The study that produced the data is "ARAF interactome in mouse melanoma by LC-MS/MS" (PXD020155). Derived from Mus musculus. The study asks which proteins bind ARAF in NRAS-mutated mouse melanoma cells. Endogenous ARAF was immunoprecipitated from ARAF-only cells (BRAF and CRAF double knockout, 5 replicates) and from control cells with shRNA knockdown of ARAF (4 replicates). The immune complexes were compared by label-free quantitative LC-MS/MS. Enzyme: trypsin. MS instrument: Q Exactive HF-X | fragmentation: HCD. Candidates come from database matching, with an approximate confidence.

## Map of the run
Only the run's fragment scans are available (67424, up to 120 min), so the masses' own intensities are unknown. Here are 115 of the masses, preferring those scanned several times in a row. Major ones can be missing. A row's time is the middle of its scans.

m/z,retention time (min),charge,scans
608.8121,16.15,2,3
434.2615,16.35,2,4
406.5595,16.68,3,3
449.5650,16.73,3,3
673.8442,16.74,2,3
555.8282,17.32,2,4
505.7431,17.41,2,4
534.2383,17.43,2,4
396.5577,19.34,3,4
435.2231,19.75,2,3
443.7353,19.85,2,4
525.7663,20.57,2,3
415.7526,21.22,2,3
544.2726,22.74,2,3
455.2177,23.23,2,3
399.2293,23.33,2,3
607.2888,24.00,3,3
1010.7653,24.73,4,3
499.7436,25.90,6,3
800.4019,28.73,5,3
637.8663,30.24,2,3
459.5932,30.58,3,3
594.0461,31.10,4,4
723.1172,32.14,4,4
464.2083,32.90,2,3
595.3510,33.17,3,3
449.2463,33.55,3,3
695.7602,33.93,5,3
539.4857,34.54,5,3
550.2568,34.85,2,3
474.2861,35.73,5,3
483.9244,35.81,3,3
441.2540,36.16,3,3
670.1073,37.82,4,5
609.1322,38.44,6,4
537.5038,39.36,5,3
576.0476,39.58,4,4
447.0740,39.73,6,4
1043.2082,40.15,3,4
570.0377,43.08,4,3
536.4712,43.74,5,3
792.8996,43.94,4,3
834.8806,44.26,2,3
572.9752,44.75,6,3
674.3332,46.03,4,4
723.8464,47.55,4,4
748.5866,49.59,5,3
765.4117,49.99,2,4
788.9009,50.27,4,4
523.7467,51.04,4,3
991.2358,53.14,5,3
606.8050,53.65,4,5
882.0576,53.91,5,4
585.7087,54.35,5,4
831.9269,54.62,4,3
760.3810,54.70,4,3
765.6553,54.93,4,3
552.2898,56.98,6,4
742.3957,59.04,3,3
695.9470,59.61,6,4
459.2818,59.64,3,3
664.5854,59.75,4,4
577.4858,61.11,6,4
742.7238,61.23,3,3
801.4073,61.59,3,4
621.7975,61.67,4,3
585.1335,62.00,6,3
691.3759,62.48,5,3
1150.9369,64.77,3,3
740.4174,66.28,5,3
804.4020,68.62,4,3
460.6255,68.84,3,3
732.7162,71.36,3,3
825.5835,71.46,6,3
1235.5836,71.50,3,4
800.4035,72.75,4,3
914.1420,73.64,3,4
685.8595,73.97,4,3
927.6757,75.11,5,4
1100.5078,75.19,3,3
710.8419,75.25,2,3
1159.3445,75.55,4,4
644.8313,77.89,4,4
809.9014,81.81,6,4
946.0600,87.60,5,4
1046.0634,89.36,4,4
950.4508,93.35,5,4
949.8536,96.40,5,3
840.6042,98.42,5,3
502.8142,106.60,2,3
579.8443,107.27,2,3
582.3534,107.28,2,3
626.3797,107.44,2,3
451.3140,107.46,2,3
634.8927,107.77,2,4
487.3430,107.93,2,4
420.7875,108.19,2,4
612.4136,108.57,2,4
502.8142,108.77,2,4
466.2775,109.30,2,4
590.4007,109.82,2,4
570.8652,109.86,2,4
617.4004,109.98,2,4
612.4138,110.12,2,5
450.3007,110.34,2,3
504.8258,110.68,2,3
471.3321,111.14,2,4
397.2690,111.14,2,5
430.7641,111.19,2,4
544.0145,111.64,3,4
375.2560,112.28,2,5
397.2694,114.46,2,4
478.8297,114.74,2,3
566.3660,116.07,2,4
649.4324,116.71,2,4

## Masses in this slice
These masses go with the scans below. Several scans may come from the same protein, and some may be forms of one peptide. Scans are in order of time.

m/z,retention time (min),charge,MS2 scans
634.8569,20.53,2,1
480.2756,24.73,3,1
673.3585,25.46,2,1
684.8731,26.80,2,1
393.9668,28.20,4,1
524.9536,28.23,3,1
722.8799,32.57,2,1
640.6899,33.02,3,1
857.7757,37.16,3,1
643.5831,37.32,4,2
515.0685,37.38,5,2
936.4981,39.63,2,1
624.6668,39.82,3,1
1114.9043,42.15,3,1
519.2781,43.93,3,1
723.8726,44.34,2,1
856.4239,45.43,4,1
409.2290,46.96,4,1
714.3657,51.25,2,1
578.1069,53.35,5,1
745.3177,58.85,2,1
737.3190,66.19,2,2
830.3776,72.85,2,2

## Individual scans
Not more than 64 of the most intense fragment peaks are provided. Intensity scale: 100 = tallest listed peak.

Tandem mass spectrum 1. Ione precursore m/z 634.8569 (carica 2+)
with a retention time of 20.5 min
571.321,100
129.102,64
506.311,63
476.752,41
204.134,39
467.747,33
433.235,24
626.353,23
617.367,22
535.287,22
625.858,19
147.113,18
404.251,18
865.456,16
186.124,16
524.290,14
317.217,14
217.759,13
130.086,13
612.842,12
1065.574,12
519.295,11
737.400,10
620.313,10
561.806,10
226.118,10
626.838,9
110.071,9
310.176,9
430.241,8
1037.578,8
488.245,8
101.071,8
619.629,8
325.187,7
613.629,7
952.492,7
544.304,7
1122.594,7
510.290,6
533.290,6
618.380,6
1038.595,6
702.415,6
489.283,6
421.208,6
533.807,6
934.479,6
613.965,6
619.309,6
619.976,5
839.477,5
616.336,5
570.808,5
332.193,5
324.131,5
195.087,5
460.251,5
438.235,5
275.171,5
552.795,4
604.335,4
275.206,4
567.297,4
Explained peaks: {"y1 +K": 147.11, "y2 +G": 204.13, "y3 +L": 317.22, "y4 +S": 404.25, "y7 +GLQ": 702.42, "y8 +H": 839.48, "y10^2 +AR": 533.81, "b4": 430.24, "b5 +H": 567.30, "b7 +GL": 737.40, "b8 +Q": 865.46, "b8^2": 433.24, "b9 +S": 952.49, "b9^2": 476.75, "b10 +L": 1065.57, "b10^2": 533.29, "b11 +G": 1122.59, "b11^2": 561.81, "y1-18": 129.10, "y1-17": 130.09, "y2-18": 186.12, "y9-18^2": 489.28, "b9-18": 934.48, "b9-18^2": 467.75, "b10-18^2": 524.29, "b11-18^2": 552.80, "a10": 1037.58, "precursor-18^2": 625.86, "precursor-17^2": 626.35, "internal-HG": 195.09, "Imm-Q": 101.07, "Imm-H": 110.07}
Plausible peptides:
1. TTARHGLQSLGK (very strong)

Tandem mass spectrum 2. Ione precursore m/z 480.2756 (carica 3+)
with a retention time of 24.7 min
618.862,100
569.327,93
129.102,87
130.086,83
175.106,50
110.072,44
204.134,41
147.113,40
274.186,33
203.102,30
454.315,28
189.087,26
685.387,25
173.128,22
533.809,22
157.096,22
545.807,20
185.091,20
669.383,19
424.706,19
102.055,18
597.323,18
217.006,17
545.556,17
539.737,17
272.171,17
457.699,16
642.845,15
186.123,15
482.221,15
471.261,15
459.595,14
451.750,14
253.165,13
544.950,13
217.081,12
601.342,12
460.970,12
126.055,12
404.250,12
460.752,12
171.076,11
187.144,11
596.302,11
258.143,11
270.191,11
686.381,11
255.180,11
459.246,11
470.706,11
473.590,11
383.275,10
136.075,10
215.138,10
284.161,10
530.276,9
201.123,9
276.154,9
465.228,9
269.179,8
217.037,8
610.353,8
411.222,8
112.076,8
Explained peaks: {"y1 +K": 147.11, "y2 +G": 204.13, "y4 +SL": 404.25, "y10^2": 533.81, "y11^2 +A": 569.33, "y12^2 +V": 618.86, "y13^2 +T": 669.38, "b2 +TT": 203.10, "y1-18": 129.10, "y1-17": 130.09, "y2-18": 186.12, "y5-17^2": 258.14, "y7-17": 685.39, "y12-17^2": 610.35, "b2-18": 185.09, "b3-18": 284.16, "a2": 175.11, "internal-TV-28": 173.13, "internal-TV": 201.12, "Imm-H": 110.07}
Plausible peptides:
1. TTVAARHGLQSLGK (very strong)

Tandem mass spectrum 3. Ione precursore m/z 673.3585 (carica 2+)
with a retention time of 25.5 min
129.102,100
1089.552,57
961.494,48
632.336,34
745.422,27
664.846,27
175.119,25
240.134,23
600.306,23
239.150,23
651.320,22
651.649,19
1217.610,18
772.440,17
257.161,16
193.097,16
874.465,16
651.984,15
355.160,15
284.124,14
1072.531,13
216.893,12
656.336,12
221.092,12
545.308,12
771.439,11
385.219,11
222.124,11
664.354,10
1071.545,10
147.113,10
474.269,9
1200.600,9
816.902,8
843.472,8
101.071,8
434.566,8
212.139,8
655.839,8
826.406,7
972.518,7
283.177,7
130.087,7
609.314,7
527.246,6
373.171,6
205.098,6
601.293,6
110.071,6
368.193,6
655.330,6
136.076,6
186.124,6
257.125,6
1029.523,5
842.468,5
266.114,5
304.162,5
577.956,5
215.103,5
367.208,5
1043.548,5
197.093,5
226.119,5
Explained peaks: {"y1 +R": 175.12, "y2 +E": 304.16, "y4 +AV": 474.27, "y5 +A": 545.31, "y6 +S": 632.34, "y7 +I": 745.42, "y8 +E": 874.47, "y9 +S": 961.49, "y10 +Q": 1089.55, "y11 +Q": 1217.61, "y11^2": 609.31, "b2 +KQ": 257.16, "b3 +Q": 385.22, "b5 +SE": 601.29, "y10-18": 1071.55, "y10-17": 1072.53, "y11-18^2": 600.31, "b2-18": 239.15, "b2-17": 240.13, "b3-18": 367.21, "b3-17": 368.19, "precursor-18^2": 664.35, "precursor-17^2": 664.85, "internal-QQ": 257.13, "Imm-Q": 101.07}
Plausible peptides:
1. KQQSEISAAVER (very strong)

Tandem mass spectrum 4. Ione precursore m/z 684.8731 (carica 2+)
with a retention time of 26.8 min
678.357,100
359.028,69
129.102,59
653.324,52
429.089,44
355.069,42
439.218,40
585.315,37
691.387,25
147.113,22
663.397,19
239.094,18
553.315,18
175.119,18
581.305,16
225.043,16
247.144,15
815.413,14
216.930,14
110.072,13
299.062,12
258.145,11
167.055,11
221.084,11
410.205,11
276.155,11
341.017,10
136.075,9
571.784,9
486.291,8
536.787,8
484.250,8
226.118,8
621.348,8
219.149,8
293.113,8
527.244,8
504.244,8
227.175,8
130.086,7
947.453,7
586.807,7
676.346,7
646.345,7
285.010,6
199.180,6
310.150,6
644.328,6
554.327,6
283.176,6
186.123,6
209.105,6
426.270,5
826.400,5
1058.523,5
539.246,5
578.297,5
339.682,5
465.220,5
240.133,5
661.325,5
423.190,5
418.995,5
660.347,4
Explained peaks: {"y1 +R": 175.12, "y4 +PPD": 484.25, "y5 +P": 581.31, "y6 +P": 678.36, "y6^2": 339.68, "y7 +H": 815.41, "y10^2 +AQQ": 571.78, "b2 +LL": 227.18, "b4 +AQ": 426.27, "b5 +Q": 554.33, "b6 +H": 691.39, "y6-18": 660.35, "y6-17": 661.33, "a2": 199.18, "a6": 663.40, "internal-AQQH": 465.22, "internal-PPPPD": 504.24, "Imm-H": 110.07}
Plausible peptides:
1. LLAQQHPPPPDR (very strong)

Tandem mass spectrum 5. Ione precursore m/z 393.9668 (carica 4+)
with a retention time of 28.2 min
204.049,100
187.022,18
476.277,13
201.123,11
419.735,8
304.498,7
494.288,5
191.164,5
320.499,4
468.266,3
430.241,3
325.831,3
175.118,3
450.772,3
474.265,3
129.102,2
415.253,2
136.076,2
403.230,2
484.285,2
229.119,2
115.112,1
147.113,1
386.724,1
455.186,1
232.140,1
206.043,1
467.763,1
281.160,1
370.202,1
Explained peaks: {"y1 +K": 147.11, "y7^2": 415.25, "y8^2 +A": 450.77, "y9^2 +S": 494.29, "y1-18": 129.10, "b4-18": 455.19}
Plausible peptides:
1. QQSEISAAVERARK (strong)

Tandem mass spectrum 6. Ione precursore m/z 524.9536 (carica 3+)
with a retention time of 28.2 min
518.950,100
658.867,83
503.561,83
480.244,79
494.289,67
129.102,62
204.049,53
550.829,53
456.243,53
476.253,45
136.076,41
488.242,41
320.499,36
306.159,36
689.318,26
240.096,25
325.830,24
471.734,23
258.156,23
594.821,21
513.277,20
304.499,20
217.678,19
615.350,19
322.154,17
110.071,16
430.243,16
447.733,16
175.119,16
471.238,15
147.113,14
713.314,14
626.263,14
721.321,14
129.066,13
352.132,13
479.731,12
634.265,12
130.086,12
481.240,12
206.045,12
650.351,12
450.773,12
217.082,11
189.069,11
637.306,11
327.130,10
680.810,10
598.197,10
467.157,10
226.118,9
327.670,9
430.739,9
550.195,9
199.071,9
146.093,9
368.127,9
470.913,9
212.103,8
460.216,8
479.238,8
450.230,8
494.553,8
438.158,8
Same neutral mass as scan 5, at another charge and at about the same time. The peaks in common include that scan's y1, y8^2 and y9^2.
Explained peaks: {"y1 +K": 147.11, "y8^2": 450.77, "y9^2 +S": 494.29, "y10^2 +I": 550.83, "y11^2 +E": 615.35, "y12^2 +S": 658.87, "y1-18": 129.10, "y1-17": 130.09, "y12-17^2": 650.35, "b2-17": 240.10, "b3-17": 327.13, "precursor-18^3": 518.95}
Plausible peptides:
1. QQSEISAAVERARK (strong)

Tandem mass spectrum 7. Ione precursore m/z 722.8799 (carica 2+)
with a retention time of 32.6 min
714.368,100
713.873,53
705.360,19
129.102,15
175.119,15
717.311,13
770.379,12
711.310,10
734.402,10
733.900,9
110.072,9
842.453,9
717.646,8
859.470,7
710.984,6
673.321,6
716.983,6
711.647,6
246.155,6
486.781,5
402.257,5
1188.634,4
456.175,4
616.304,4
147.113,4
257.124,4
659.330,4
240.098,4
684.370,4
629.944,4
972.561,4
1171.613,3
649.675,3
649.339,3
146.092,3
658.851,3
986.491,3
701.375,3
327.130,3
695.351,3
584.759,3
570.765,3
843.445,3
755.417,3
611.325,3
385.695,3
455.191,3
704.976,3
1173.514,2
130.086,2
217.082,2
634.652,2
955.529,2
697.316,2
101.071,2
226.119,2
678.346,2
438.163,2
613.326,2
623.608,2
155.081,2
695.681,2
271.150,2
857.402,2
Explained peaks: {"y1 +R": 175.12, "y2 +A": 246.16, "y3 +R": 402.26, "y8": 859.47, "y9 +I": 972.56, "y9^2": 486.78, "y11 +SE": 1188.63, "y12^2 +Q": 658.85, "b2 +QQ": 257.12, "b6": 673.32, "y6-17": 684.37, "y7-17": 755.42, "y8-17": 842.45, "y9-17": 955.53, "y11-17": 1171.61, "b2-17": 240.10, "b3-17": 327.13, "b4-18": 455.19, "b4-17": 456.18, "a1": 101.07, "precursor-18^2": 713.87, "precursor-17^2": 714.37, "internal-SE": 217.08}
Plausible peptides:
1. QQSEISAAVERAR (very strong)
Further peaks fit a co-eluting peptide: GGRPGLSSLPPRGPHHLDNSSPGPGSEAR, charge 4, m/z 723.12; its peaks: b3 271.15, y6 616.30, y8 770.38, y12 1173.51

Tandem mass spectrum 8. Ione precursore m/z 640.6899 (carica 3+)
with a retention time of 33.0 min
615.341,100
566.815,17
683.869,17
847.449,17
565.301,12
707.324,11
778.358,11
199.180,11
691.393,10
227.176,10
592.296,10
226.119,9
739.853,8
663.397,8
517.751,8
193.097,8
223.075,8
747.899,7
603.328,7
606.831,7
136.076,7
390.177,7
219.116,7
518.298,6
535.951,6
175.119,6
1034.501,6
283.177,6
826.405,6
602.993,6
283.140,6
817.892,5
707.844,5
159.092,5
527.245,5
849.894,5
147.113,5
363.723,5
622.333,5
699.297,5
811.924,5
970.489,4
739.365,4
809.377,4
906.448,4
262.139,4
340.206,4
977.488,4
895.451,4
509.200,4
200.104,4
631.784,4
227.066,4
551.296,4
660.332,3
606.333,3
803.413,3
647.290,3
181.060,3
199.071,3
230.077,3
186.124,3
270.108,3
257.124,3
Relative to scan 4, this peptide measures about 551.32 Da heavier. Shared peaks include scan 4's b2, b6 and y1. Shifted by that mass, divided by the ion's charge: scan 4's y6^2 to 615.34 (y11^2 here), y10^2 to 847.45 (y15^2 here).
Explained peaks: {"y1 +R": 175.12, "y6^2": 363.72, "y10^2": 566.82, "y11^2 +P": 615.34, "y12^2 +H": 683.87, "y13^2 +Q": 747.90, "y14^2 +Q": 811.92, "y15^2 +A": 847.45, "y15^3": 565.30, "y16^3 +L": 602.99, "b2 +LL": 227.18, "b6": 691.39, "y11-18^2": 606.33, "y11-17^2": 606.83, "y14-17^2": 803.41, "a2": 199.18, "a6": 663.40, "internal-AQ": 200.10, "internal-QQ": 257.12, "y16^3 isotope": 603.33}
Plausible peptides:
1. LLAQQHPPPPDRQIPGR (very strong)

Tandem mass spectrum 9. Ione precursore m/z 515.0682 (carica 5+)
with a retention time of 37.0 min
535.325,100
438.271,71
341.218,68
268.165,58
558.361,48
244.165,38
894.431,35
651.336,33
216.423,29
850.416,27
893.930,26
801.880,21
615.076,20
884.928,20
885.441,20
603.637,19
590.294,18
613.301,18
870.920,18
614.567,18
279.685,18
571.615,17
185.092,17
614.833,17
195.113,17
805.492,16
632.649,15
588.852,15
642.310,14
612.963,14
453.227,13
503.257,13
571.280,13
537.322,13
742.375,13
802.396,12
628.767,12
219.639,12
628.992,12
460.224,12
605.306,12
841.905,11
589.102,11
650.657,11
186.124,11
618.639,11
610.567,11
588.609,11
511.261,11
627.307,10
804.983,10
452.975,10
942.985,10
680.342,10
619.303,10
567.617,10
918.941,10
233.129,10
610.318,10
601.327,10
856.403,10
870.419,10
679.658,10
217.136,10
Explained peaks: {"y2 +PK": 244.17, "y3 +P": 341.22, "y4 +P": 438.27, "y4^2": 219.64, "y5 +P": 535.33, "y5^2": 268.17, "y17^2": 942.99, "y17^3": 628.99, "b2 +SP": 185.09, "b6": 590.29, "b16^2": 850.42, "b17^2 +S": 893.93, "b16-17^2": 841.91, "b17-18^2": 884.93, "internal-GK": 186.12, "internal-PP": 195.11, "internal-PYGKG": 503.26, "b17^2 isotope": 894.43}
Plausible peptides:
1. SPYGKGPPFNQERGPSSHLPPPPK (strong)

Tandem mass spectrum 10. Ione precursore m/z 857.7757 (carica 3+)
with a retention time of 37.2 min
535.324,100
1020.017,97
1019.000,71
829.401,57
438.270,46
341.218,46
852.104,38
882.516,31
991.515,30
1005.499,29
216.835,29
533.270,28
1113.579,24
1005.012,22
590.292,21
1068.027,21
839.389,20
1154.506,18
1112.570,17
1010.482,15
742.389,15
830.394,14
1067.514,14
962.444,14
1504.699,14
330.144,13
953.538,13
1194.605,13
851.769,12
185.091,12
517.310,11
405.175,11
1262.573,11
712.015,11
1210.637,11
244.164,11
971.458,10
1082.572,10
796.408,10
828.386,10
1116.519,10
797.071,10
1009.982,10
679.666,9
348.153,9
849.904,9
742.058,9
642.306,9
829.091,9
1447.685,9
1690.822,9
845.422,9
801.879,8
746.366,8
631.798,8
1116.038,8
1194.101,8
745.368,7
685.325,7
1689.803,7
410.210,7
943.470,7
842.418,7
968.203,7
The same neutral mass as scan 9, in a different charge state and at about the same time. Recurring here: scan 9's b2, b6, y2, y3, y4 and y5.
Explained peaks: {"y2 +PK": 244.16, "y3 +P": 341.22, "y4 +P": 438.27, "y5 +P": 535.32, "y18^2": 991.52, "y19^2 +G": 1020.02, "y21^2 +GK": 1112.57, "y21^3": 742.06, "y22^2 +Y": 1194.10, "y22^3": 796.41, "b2 +SP": 185.09, "b3 +Y": 348.15, "b4 +G": 405.18, "b5 +K": 533.27, "b6 +G": 590.29, "b18^2": 962.44, "b19^2 +L": 1019.00, "b20^2 +P": 1067.51, "b21^2 +P": 1116.04, "b3-18": 330.14, "b19-18^2": 1009.98, "b19-17^2": 1010.48, "precursor-18^3": 851.77, "precursor-17^3": 852.10, "y21^3 isotope": 742.39, "y22^2 isotope": 1194.61}
Plausible peptides:
1. SPYGKGPPFNQERGPSSHLPPPPK (strong)

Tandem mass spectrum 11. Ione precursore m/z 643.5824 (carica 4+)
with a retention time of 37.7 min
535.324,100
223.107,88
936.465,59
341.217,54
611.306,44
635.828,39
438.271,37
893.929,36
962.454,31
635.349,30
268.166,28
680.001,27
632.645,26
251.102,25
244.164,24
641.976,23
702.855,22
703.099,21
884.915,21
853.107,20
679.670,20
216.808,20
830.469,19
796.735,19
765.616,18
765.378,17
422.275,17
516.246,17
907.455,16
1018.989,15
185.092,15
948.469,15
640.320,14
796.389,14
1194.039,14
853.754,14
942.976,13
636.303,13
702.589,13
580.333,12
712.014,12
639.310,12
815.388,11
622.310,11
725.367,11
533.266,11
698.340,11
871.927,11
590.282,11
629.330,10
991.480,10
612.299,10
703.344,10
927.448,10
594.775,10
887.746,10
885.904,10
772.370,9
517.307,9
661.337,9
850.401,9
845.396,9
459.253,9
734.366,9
The same neutral mass as scan 9, at another charge. Recurring here: scan 9's b16^2, b17^2, y2, y3, y4, y5, y5^2 and y17^2.
Explained peaks: {"y2 +PK": 244.16, "y3 +P": 341.22, "y4 +P": 438.27, "y5 +P": 535.32, "y5^2": 268.17, "y12^2": 635.35, "y17^2": 942.98, "y18^3 +P": 661.34, "b2 +SP": 185.09, "b5 +YGK": 533.27, "b6 +G": 590.28, "b16^2": 850.40, "b17^2 +S": 893.93, "b18^2 +H": 962.45, "b18^3": 641.98, "b19^2 +L": 1018.99, "b19^3": 679.67, "b20^3 +P": 712.01, "b5-17": 516.25, "b17-18^2": 884.92, "internal-PFNQER": 772.37, "b19^3 isotope": 680.00}
Plausible peptides:
1. SPYGKGPPFNQERGPSSHLPPPPK (very strong)

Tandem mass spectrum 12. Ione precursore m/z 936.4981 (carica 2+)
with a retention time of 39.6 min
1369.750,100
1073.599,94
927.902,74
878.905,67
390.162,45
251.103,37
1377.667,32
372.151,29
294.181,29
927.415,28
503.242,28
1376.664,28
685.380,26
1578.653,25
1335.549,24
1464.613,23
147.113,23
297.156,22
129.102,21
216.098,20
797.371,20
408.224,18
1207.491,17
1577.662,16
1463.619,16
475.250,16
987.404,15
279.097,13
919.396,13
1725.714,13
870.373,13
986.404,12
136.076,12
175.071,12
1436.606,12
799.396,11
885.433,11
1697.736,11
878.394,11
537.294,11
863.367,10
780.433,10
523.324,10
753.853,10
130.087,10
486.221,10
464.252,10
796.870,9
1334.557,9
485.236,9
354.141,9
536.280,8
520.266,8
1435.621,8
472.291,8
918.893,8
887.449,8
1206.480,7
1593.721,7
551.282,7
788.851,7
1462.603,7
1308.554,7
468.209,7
Explained peaks: {"y1 +K": 147.11, "y4 +PYG": 464.25, "y5 +S": 551.28, "y7 +TK": 780.43, "y10 +PPV": 1073.60, "y13 +PAQ": 1369.75, "y13^2": 685.38, "b2 +SS": 175.07, "b4 +SQ": 390.16, "b5 +I": 503.24, "b8 +PAQ": 799.40, "y1-18": 129.10, "y1-17": 130.09, "b4-18": 372.15, "b5-18": 485.24, "b5-17": 486.22, "a5": 475.25, "internal-PPV": 294.18, "internal-PAQ": 297.16, "internal-PPVTK": 523.32, "Imm-Y": 136.08}
Plausible peptides:
1. SSSQIPAQPPVTKSPYGK (strong)

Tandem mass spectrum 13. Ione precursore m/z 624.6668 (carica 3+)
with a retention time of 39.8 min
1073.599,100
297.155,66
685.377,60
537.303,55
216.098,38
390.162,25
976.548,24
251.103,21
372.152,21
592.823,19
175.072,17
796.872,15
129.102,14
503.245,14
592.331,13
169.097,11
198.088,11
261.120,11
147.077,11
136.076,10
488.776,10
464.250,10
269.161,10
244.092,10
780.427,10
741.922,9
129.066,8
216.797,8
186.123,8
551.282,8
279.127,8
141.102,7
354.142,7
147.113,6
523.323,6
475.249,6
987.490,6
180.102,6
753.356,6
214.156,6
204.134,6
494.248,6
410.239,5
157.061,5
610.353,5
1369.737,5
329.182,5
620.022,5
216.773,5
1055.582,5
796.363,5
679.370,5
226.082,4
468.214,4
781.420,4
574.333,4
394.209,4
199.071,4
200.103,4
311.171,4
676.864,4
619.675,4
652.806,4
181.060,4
The same neutral mass as scan 12, at another charge and at about the same time. Shared peaks include scan 12's b5, y1, y4, y5, y7, y10, y13 and y13^2.
Explained peaks: {"y1 +K": 147.11, "y2 +G": 204.13, "y4 +PY": 464.25, "y5 +S": 551.28, "y7 +TK": 780.43, "y9 +PV": 976.55, "y9^2": 488.78, "y10 +P": 1073.60, "y10^2": 537.30, "y13 +PAQ": 1369.74, "y13^2": 685.38, "y14^2 +I": 741.92, "b2 +SS": 175.07, "b4 +SQ": 390.16, "b5 +I": 503.25, "y1-18": 129.10, "y2-18": 186.12, "y10-18": 1055.58, "y11-18^2": 592.33, "y11-17^2": 592.82, "y13-17^2": 676.86, "b2-18": 157.06, "b3-18": 244.09, "b4-18": 372.15, "a2": 147.08, "a5": 475.25, "internal-PA-28": 141.10, "internal-PA": 169.10, "internal-SQ-18": 198.09, "internal-AQ": 200.10, "internal-SQ": 216.10, "internal-PAQ": 297.16, "internal-SQI-18": 311.17, "internal-SQI": 329.18, "internal-PAQP": 394.21, "internal-QIPA": 410.24, "internal-PPVTK": 523.32, "internal-PPVTKS": 610.35, "Imm-Y": 136.08}
Plausible peptides:
1. SSSQIPAQPPVTKSPYGK (very strong)

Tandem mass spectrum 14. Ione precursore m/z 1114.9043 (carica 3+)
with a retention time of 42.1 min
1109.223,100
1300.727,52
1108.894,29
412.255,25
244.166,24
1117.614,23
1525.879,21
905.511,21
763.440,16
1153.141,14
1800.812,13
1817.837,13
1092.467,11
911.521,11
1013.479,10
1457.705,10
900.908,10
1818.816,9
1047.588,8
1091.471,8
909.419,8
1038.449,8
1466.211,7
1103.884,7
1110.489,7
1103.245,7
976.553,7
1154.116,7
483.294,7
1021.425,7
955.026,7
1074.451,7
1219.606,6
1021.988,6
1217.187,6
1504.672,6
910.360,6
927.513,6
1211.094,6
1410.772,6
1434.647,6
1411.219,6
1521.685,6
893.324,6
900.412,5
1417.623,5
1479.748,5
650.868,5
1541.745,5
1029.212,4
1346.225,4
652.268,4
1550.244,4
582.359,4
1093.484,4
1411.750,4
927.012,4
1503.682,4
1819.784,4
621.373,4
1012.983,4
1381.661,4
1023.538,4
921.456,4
Explained peaks: {"y2 +PK": 244.17, "y4 +PA": 412.26, "y5 +A": 483.29, "y6 +V": 582.36, "y9 +PPE": 905.51, "y10 +A": 976.55, "y11 +A": 1047.59, "y14 +PGV": 1300.73, "y14^2": 650.87, "y16 +PK": 1525.88, "y16^2": 763.44, "y19^2 +PAQ": 911.52, "y20^2 +S": 955.03, "y23^2 +PEV": 1117.61, "y24^2 +A": 1153.14, "y25^2 +K": 1217.19, "y27^2 +EE": 1346.23, "y30^3 +QHE": 1029.21, "b5": 652.27, "b7 +EE": 910.36, "b8 +K": 1038.45, "b12": 1434.65, "b13 +S": 1521.69, "b16 +PAQ": 1817.84, "b16^2": 909.42, "b18^2 +PK": 1021.99, "b23^2": 1219.61, "b28^2": 1466.21, "b7-17": 893.32, "b8-17": 1021.43, "b9-18": 1091.47, "b9-17": 1092.47, "b12-17": 1417.62, "b13-18": 1503.68, "b13-17": 1504.67, "b16-17": 1800.81, "b16-18^2": 900.41, "b16-17^2": 900.91, "b18-18^2": 1012.98, "b18-17^2": 1013.48, "b23-17^2": 1211.09, "b28-17^2": 1457.71, "b30-17^2": 1541.75, "precursor-18^3": 1108.89, "precursor-17^3": 1109.22}
Plausible peptides:
1. QEQHEEEKAPEVSPAQPKPGVAAPPEVAPAPK (strong)

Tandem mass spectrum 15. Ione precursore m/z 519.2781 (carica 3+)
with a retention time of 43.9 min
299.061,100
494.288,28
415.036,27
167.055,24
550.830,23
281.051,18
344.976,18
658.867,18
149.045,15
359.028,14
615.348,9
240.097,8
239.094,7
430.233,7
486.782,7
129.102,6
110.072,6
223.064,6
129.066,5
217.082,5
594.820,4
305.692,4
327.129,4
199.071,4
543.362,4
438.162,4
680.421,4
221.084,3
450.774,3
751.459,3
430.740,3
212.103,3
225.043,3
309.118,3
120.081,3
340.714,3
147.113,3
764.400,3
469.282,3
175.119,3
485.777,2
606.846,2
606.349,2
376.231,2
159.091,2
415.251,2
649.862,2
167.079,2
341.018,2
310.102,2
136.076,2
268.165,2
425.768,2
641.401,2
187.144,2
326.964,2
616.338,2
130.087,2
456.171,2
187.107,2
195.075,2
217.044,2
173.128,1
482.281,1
Against scan 5, the neutral mass is about 17.03 Da lighter. The peaks in common include that scan's y1, y7^2, y8^2 and y9^2.
Explained peaks: {"y1 +K": 147.11, "y7^2": 415.25, "y8^2 +A": 450.77, "y9^2 +S": 494.29, "y10^2 +I": 550.83, "y11^2 +E": 615.35, "y12^2 +S": 658.87, "b2 +[Gln->pyro-Glu]-QQ": 240.10, "b3 +S": 327.13, "b4 +E": 456.17, "y1-18": 129.10, "y1-17": 130.09, "y9-17^2": 485.78, "y11-18^2": 606.35, "y12-18^2": 649.86, "b3-18": 309.12, "b3-17": 310.10, "b4-18": 438.16, "a2": 212.10, "y11-18^2 isotope": 606.85}
Plausible peptides:
1. [Gln->pyro-Glu]-QQSEISAAVERARK (very strong)

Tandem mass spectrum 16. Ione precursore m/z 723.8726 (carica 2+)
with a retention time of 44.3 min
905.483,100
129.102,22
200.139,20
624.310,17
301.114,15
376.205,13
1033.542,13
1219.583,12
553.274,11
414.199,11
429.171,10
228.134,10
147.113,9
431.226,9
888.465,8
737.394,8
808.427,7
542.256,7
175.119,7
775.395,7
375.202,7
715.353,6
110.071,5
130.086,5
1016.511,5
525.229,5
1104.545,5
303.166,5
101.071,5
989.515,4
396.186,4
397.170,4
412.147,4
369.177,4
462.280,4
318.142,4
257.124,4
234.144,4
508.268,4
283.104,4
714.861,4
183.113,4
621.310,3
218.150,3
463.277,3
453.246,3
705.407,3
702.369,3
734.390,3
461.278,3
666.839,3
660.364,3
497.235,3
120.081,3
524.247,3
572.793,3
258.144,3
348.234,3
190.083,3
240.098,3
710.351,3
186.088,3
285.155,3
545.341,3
Explained peaks: {"y1 +R": 175.12, "y4 +SQY": 553.27, "y5 +A": 624.31, "y6 +L": 737.39, "y7 +A": 808.43, "y8 +P": 905.48, "y8^2": 453.25, "y9 +Q": 1033.54, "b2 +LN": 228.13, "b3 +G": 285.16, "b4 +Q[Deamidated]": 414.20, "b5 +Q": 542.26, "b7 +PA": 710.35, "y8-17": 888.47, "y9-17": 1016.51, "y9-18^2": 508.27, "y10-18^2": 572.79, "b4-18": 396.19, "b4-17": 397.17, "b5-18": 524.25, "b5-17": 525.23, "a2": 200.14, "precursor-18^2": 714.86, "precursor-17^2": 715.35, "internal-NGQ[Deamidated]": 301.11, "internal-NGQ[Deamidated]Q": 429.17, "Imm-Q": 101.07}
Plausible peptides:
1. LNGQ[Deamidated]QPALASQYR (moderate)
2. LN[Deamidated]GQQPALASQYR (very weak)
The site of the modification is ambiguous.

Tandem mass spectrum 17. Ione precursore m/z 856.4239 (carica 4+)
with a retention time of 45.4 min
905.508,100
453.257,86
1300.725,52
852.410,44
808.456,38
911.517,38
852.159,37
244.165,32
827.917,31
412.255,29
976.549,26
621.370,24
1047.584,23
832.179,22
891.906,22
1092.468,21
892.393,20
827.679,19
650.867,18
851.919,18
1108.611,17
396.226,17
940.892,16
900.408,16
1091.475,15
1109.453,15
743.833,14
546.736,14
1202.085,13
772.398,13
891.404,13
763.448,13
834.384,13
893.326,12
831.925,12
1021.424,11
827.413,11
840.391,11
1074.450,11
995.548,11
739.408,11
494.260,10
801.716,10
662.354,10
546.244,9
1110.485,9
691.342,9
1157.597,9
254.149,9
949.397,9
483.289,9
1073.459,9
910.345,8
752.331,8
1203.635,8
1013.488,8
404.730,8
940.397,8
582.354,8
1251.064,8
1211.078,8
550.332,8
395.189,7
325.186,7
Against scan 14, this peptide measures about 79.98 Da heavier. Recurring here: that scan's y6, y9, y10, y11, y14, y14^2, y16^2 and y19^2. Shifted by that mass, divided by the ion's charge: that scan's b16^2 to 949.40, y23^2 to 1157.60.
Explained peaks: {"y2 +PK": 244.17, "y4 +PA": 412.26, "y5 +A": 483.29, "y6 +V": 582.35, "y8 +PE": 808.46, "y8^2": 404.73, "y9 +P": 905.51, "y9^2": 453.26, "y10 +A": 976.55, "y11 +A": 1047.58, "y14 +PGV": 1300.73, "y14^2": 650.87, "y16^2 +PK": 763.45, "y19^2 +PAQ": 911.52, "y23^2": 1157.60, "b7": 910.35, "b16^2": 949.40, "b19^2 +PKP": 1110.49, "y8-17^2": 396.23, "y21-98^2": 995.55, "y23-98^2": 1108.61, "b7-17": 893.33, "b8-17": 1021.42, "b9-18": 1091.48, "b9-17": 1092.47, "b9-18^2": 546.24, "b9-17^2": 546.74, "b13-98^2": 752.33, "b16-98^2": 900.41, "b16-18^2": 940.40, "b16-17^2": 940.89, "b23-17^2": 1251.06, "precursor-98^4": 831.93, "precursor-18^4": 851.92, "precursor-17^4": 852.16, "internal-PGV": 254.15, "internal-PGVA": 325.19, "internal-APPE": 395.19, "internal-PPEVA": 494.26, "internal-PKPGVA": 550.33, "precursor-98^4 isotope": 832.18, "precursor-17^4 isotope": 852.41}
Plausible peptides:
1. QEQHEEEKAPEVS[Phospho]PAQPKPGVAAPPEVAPAPK (strong)

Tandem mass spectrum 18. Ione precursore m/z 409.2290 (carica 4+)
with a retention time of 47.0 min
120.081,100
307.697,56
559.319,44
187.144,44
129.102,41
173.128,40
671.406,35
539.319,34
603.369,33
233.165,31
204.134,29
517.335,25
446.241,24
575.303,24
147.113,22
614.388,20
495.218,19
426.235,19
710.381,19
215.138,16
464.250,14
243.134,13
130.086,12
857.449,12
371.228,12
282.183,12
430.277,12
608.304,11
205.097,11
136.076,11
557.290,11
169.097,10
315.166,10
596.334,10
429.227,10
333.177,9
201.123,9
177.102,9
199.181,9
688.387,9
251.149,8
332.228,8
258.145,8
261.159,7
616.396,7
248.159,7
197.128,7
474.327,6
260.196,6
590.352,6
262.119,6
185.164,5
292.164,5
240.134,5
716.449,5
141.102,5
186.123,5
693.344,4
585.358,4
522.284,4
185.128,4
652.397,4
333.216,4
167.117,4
Explained peaks: {"y1 +K": 147.11, "y2 +G": 204.13, "y3 +K": 332.23, "y5 +TY": 596.33, "y6 +N": 710.38, "y7 +F": 857.45, "y7^2": 429.23, "b2 +KY": 292.16, "b4 +AT": 464.25, "y1-18": 129.10, "y1-17": 130.09, "y2-18": 186.12, "b4-18": 446.24, "b5-18": 559.32, "Imm-F": 120.08, "Imm-Y": 136.08}
Plausible peptides:
1. KYATLSLFNTYKGK (very strong)

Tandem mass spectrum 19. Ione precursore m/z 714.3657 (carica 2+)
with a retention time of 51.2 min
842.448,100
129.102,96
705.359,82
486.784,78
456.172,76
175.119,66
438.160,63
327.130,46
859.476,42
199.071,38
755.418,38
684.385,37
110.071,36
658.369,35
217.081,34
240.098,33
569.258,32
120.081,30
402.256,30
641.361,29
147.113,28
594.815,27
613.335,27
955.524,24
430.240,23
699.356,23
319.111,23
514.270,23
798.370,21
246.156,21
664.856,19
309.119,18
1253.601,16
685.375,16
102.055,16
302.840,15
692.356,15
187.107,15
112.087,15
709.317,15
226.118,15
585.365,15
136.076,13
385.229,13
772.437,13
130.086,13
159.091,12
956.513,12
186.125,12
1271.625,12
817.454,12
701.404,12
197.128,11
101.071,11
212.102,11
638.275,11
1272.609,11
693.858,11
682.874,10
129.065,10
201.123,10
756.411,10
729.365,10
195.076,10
Against scan 7, the neutral mass is about 17.03 Da lighter. The peaks in common include scan 7's y1, y2, y3, y8 and y9^2. Shifted by that mass: scan 7's b2 to 240.10.
Explained peaks: {"y1 +R": 175.12, "y2 +A": 246.16, "y3 +R": 402.26, "y6 +AVE": 701.40, "y7 +A": 772.44, "y8 +S": 859.48, "y8^2": 430.24, "y9^2 +I": 486.78, "y11^2 +SE": 594.82, "b2 +[Gln->pyro-Glu]-QQ": 240.10, "b3 +S": 327.13, "b4 +E": 456.17, "b5 +I": 569.26, "b8 +SAA": 798.37, "b12": 1253.60, "y3-17": 385.23, "y4-17": 514.27, "y5-17": 613.34, "y6-17": 684.39, "y7-17": 755.42, "y8-17": 842.45, "y9-17": 955.52, "b3-18": 309.12, "b4-18": 438.16, "b6-18": 638.28, "b7-18": 709.32, "a2": 212.10, "precursor-18^2": 705.36, "internal-SE-18": 199.07, "internal-IS": 201.12, "internal-SE": 217.08, "Imm-Q": 101.07, "Imm-E": 102.06, "Imm-R-17": 112.09}
Plausible peptides:
1. [Gln->pyro-Glu]-QQSEISAAVERAR (very strong)

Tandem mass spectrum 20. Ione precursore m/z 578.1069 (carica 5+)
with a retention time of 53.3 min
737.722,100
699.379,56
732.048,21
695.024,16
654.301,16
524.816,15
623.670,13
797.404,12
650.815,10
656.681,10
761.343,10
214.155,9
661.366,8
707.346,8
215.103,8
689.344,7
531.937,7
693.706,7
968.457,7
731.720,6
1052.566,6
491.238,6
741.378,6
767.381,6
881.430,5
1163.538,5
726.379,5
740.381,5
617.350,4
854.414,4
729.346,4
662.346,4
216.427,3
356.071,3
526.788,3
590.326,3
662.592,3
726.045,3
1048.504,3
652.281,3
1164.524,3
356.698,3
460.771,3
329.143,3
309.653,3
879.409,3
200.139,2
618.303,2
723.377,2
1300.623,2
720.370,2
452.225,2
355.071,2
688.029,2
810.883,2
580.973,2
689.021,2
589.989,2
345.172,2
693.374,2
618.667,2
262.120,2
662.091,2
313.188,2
Explained peaks: {"y4": 617.35, "y10": 1300.62, "y10^2": 650.82, "y13^2 +PPV": 797.40, "y13^3": 531.94, "b7-17": 720.37, "a2": 214.16}
Plausible peptides:
1. QIPGRQGPFPSKPPVPDNDEIWKQR (weak)
Further peaks fit a co-eluting peptide: LHSNPSAFNIYCNVR, charge 3, m/z 578.95; its peaks: b4 452.23, y4 491.24, y5 654.30, b7 707.35, y6 767.38, b8 854.41, y7 881.43, b9 968.46

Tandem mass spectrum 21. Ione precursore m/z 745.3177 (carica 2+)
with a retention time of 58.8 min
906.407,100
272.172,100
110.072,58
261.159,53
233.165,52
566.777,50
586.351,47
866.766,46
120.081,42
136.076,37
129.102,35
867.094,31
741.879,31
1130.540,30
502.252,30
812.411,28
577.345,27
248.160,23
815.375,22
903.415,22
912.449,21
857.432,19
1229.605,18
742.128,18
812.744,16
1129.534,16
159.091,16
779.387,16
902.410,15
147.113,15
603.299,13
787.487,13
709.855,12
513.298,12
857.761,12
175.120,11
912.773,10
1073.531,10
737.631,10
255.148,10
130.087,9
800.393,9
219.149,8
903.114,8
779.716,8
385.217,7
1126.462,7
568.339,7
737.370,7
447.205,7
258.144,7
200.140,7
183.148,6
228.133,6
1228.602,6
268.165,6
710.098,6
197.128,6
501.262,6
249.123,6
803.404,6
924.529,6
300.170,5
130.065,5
Explained peaks: {"y1 +R": 175.12, "y2 +P": 272.17, "b2 +WL": 300.17, "b3 +M[Oxidation]": 447.21, "y2-17": 255.15, "y9-64": 1126.46, "Imm-Y": 136.08, "Imm-W": 159.09}
Plausible peptides:
1. WLM[Oxidation]M[Oxidation]QSYMDPR (moderate)
2. WLM[Oxidation]MQSYM[Oxidation]DPR (very weak)
The site of the modification is ambiguous.

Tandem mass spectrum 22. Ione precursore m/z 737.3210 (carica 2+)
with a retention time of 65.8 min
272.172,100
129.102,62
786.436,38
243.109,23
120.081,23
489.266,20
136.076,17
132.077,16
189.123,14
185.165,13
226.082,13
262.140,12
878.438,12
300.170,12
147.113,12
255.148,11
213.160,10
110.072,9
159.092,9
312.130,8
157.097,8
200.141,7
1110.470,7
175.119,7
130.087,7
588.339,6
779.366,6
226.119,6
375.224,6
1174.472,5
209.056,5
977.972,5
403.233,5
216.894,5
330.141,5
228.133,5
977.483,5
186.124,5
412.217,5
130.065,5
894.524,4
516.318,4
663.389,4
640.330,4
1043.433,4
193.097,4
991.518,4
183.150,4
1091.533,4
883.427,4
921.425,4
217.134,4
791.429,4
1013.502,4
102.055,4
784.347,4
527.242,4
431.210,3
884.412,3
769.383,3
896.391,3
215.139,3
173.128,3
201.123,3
Explained peaks: {"y1 +R": 175.12, "y2 +P": 272.17, "y7": 896.39, "y8 +M[Oxidation]": 1043.43, "y9 +M": 1174.47, "b2 +WL": 300.17, "b3 +M": 431.21, "y2-17": 255.15, "y9-64": 1110.47, "Imm-Y": 136.08, "Imm-W": 159.09}
Plausible peptides:
1. WLMM[Oxidation]QSYMDPR (strong)
Further peaks fit a co-eluting peptide: LGEHNIDVLEGNEQFINAAK, charge 3, m/z 737.70; its peaks: y1 147.11, y4 403.23, y5 516.32, b7 779.37, b8 878.44, b9 991.52

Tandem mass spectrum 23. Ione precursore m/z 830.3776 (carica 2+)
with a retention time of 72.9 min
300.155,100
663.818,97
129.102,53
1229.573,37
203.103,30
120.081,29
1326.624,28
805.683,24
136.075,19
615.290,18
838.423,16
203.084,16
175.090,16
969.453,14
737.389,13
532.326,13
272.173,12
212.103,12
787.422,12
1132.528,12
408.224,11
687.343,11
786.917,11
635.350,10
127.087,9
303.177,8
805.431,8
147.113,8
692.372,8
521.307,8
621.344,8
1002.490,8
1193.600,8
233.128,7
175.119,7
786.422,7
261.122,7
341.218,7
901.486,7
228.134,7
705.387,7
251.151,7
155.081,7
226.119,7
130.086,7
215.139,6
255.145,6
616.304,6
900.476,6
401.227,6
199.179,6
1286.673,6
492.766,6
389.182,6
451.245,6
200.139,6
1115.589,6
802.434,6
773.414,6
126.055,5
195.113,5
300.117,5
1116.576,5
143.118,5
Explained peaks: {"y1 +R": 175.12, "y2 +P": 272.17, "y6": 838.42, "y7 +M": 969.45, "y8 +Y": 1132.53, "y9 +P": 1229.57, "y9^2": 615.29, "y10 +P": 1326.62, "y10^2": 663.82, "b2 +AM": 203.08, "y2-17": 255.15, "a2": 175.09, "internal-QYP": 389.18, "Imm-F": 120.08, "Imm-Y": 136.08}
Plausible peptides:
1. AMMPPYMFQQYPR (very strong)

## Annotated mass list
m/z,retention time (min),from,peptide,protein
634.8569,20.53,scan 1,TTARHGLQSLGK,a variant or close relative of Prrc2c
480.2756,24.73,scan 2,TTVAARHGLQSLGK,Prrc2c
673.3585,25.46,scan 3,KQQSEISAAVER,Prrc2c
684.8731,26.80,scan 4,LLAQQHPPPPDR,Prrc2c
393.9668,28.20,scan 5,QQSEISAAVERARK,Prrc2c
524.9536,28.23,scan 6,QQSEISAAVERARK,Prrc2c
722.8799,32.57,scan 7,QQSEISAAVERAR,Prrc2c
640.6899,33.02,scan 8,LLAQQHPPPPDRQIPGR,Prrc2c
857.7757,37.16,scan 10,SPYGKGPPFNQERGPSSHLPPPPK,Prrc2c
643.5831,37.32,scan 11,SPYGKGPPFNQERGPSSHLPPPPK,Prrc2c
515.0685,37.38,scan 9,SPYGKGPPFNQERGPSSHLPPPPK,Prrc2c
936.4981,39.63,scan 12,SSSQIPAQPPVTKSPYGK,Prrc2c
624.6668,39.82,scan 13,SSSQIPAQPPVTKSPYGK,Prrc2c
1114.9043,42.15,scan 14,QEQHEEEKAPEVSPAQPKPGVAAPPEVAPAPK,Prrc2c
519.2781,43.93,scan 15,[Gln->pyro-Glu]-QQSEISAAVERARK,Prrc2c
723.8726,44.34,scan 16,LNGQ[Deamidated]QPALASQYR (site uncertain),Prrc2c
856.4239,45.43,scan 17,QEQHEEEKAPEVS[Phospho]PAQPKPGVAAPPEVAPAPK,Prrc2c
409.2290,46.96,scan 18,KYATLSLFNTYKGK,Prrc2c
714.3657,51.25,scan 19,[Gln->pyro-Glu]-QQSEISAAVERAR,Prrc2c
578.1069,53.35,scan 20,QIPGRQGPFPSKPPVPDNDEIWKQR (uncertain),"Prrc2c, if the peptide is right"
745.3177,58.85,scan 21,WLM[Oxidation]M[Oxidation]QSYMDPR (site uncertain),Prrc2c
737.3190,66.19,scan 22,WLMM[Oxidation]QSYMDPR,Prrc2c
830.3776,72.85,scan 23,AMMPPYMFQQYPR,Prrc2c

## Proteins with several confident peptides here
- Scans 1, 2, 3, 4, 5, 6, 7, 8, 9, 10, 11, 12, 13, 14, 15, 16, 17, 18, 19, 21, 22 and 23: 14 peptides of Protein PRRC2C (Prrc2c, Q3TLH4) or of its close relatives. Scan 20 may belong here too.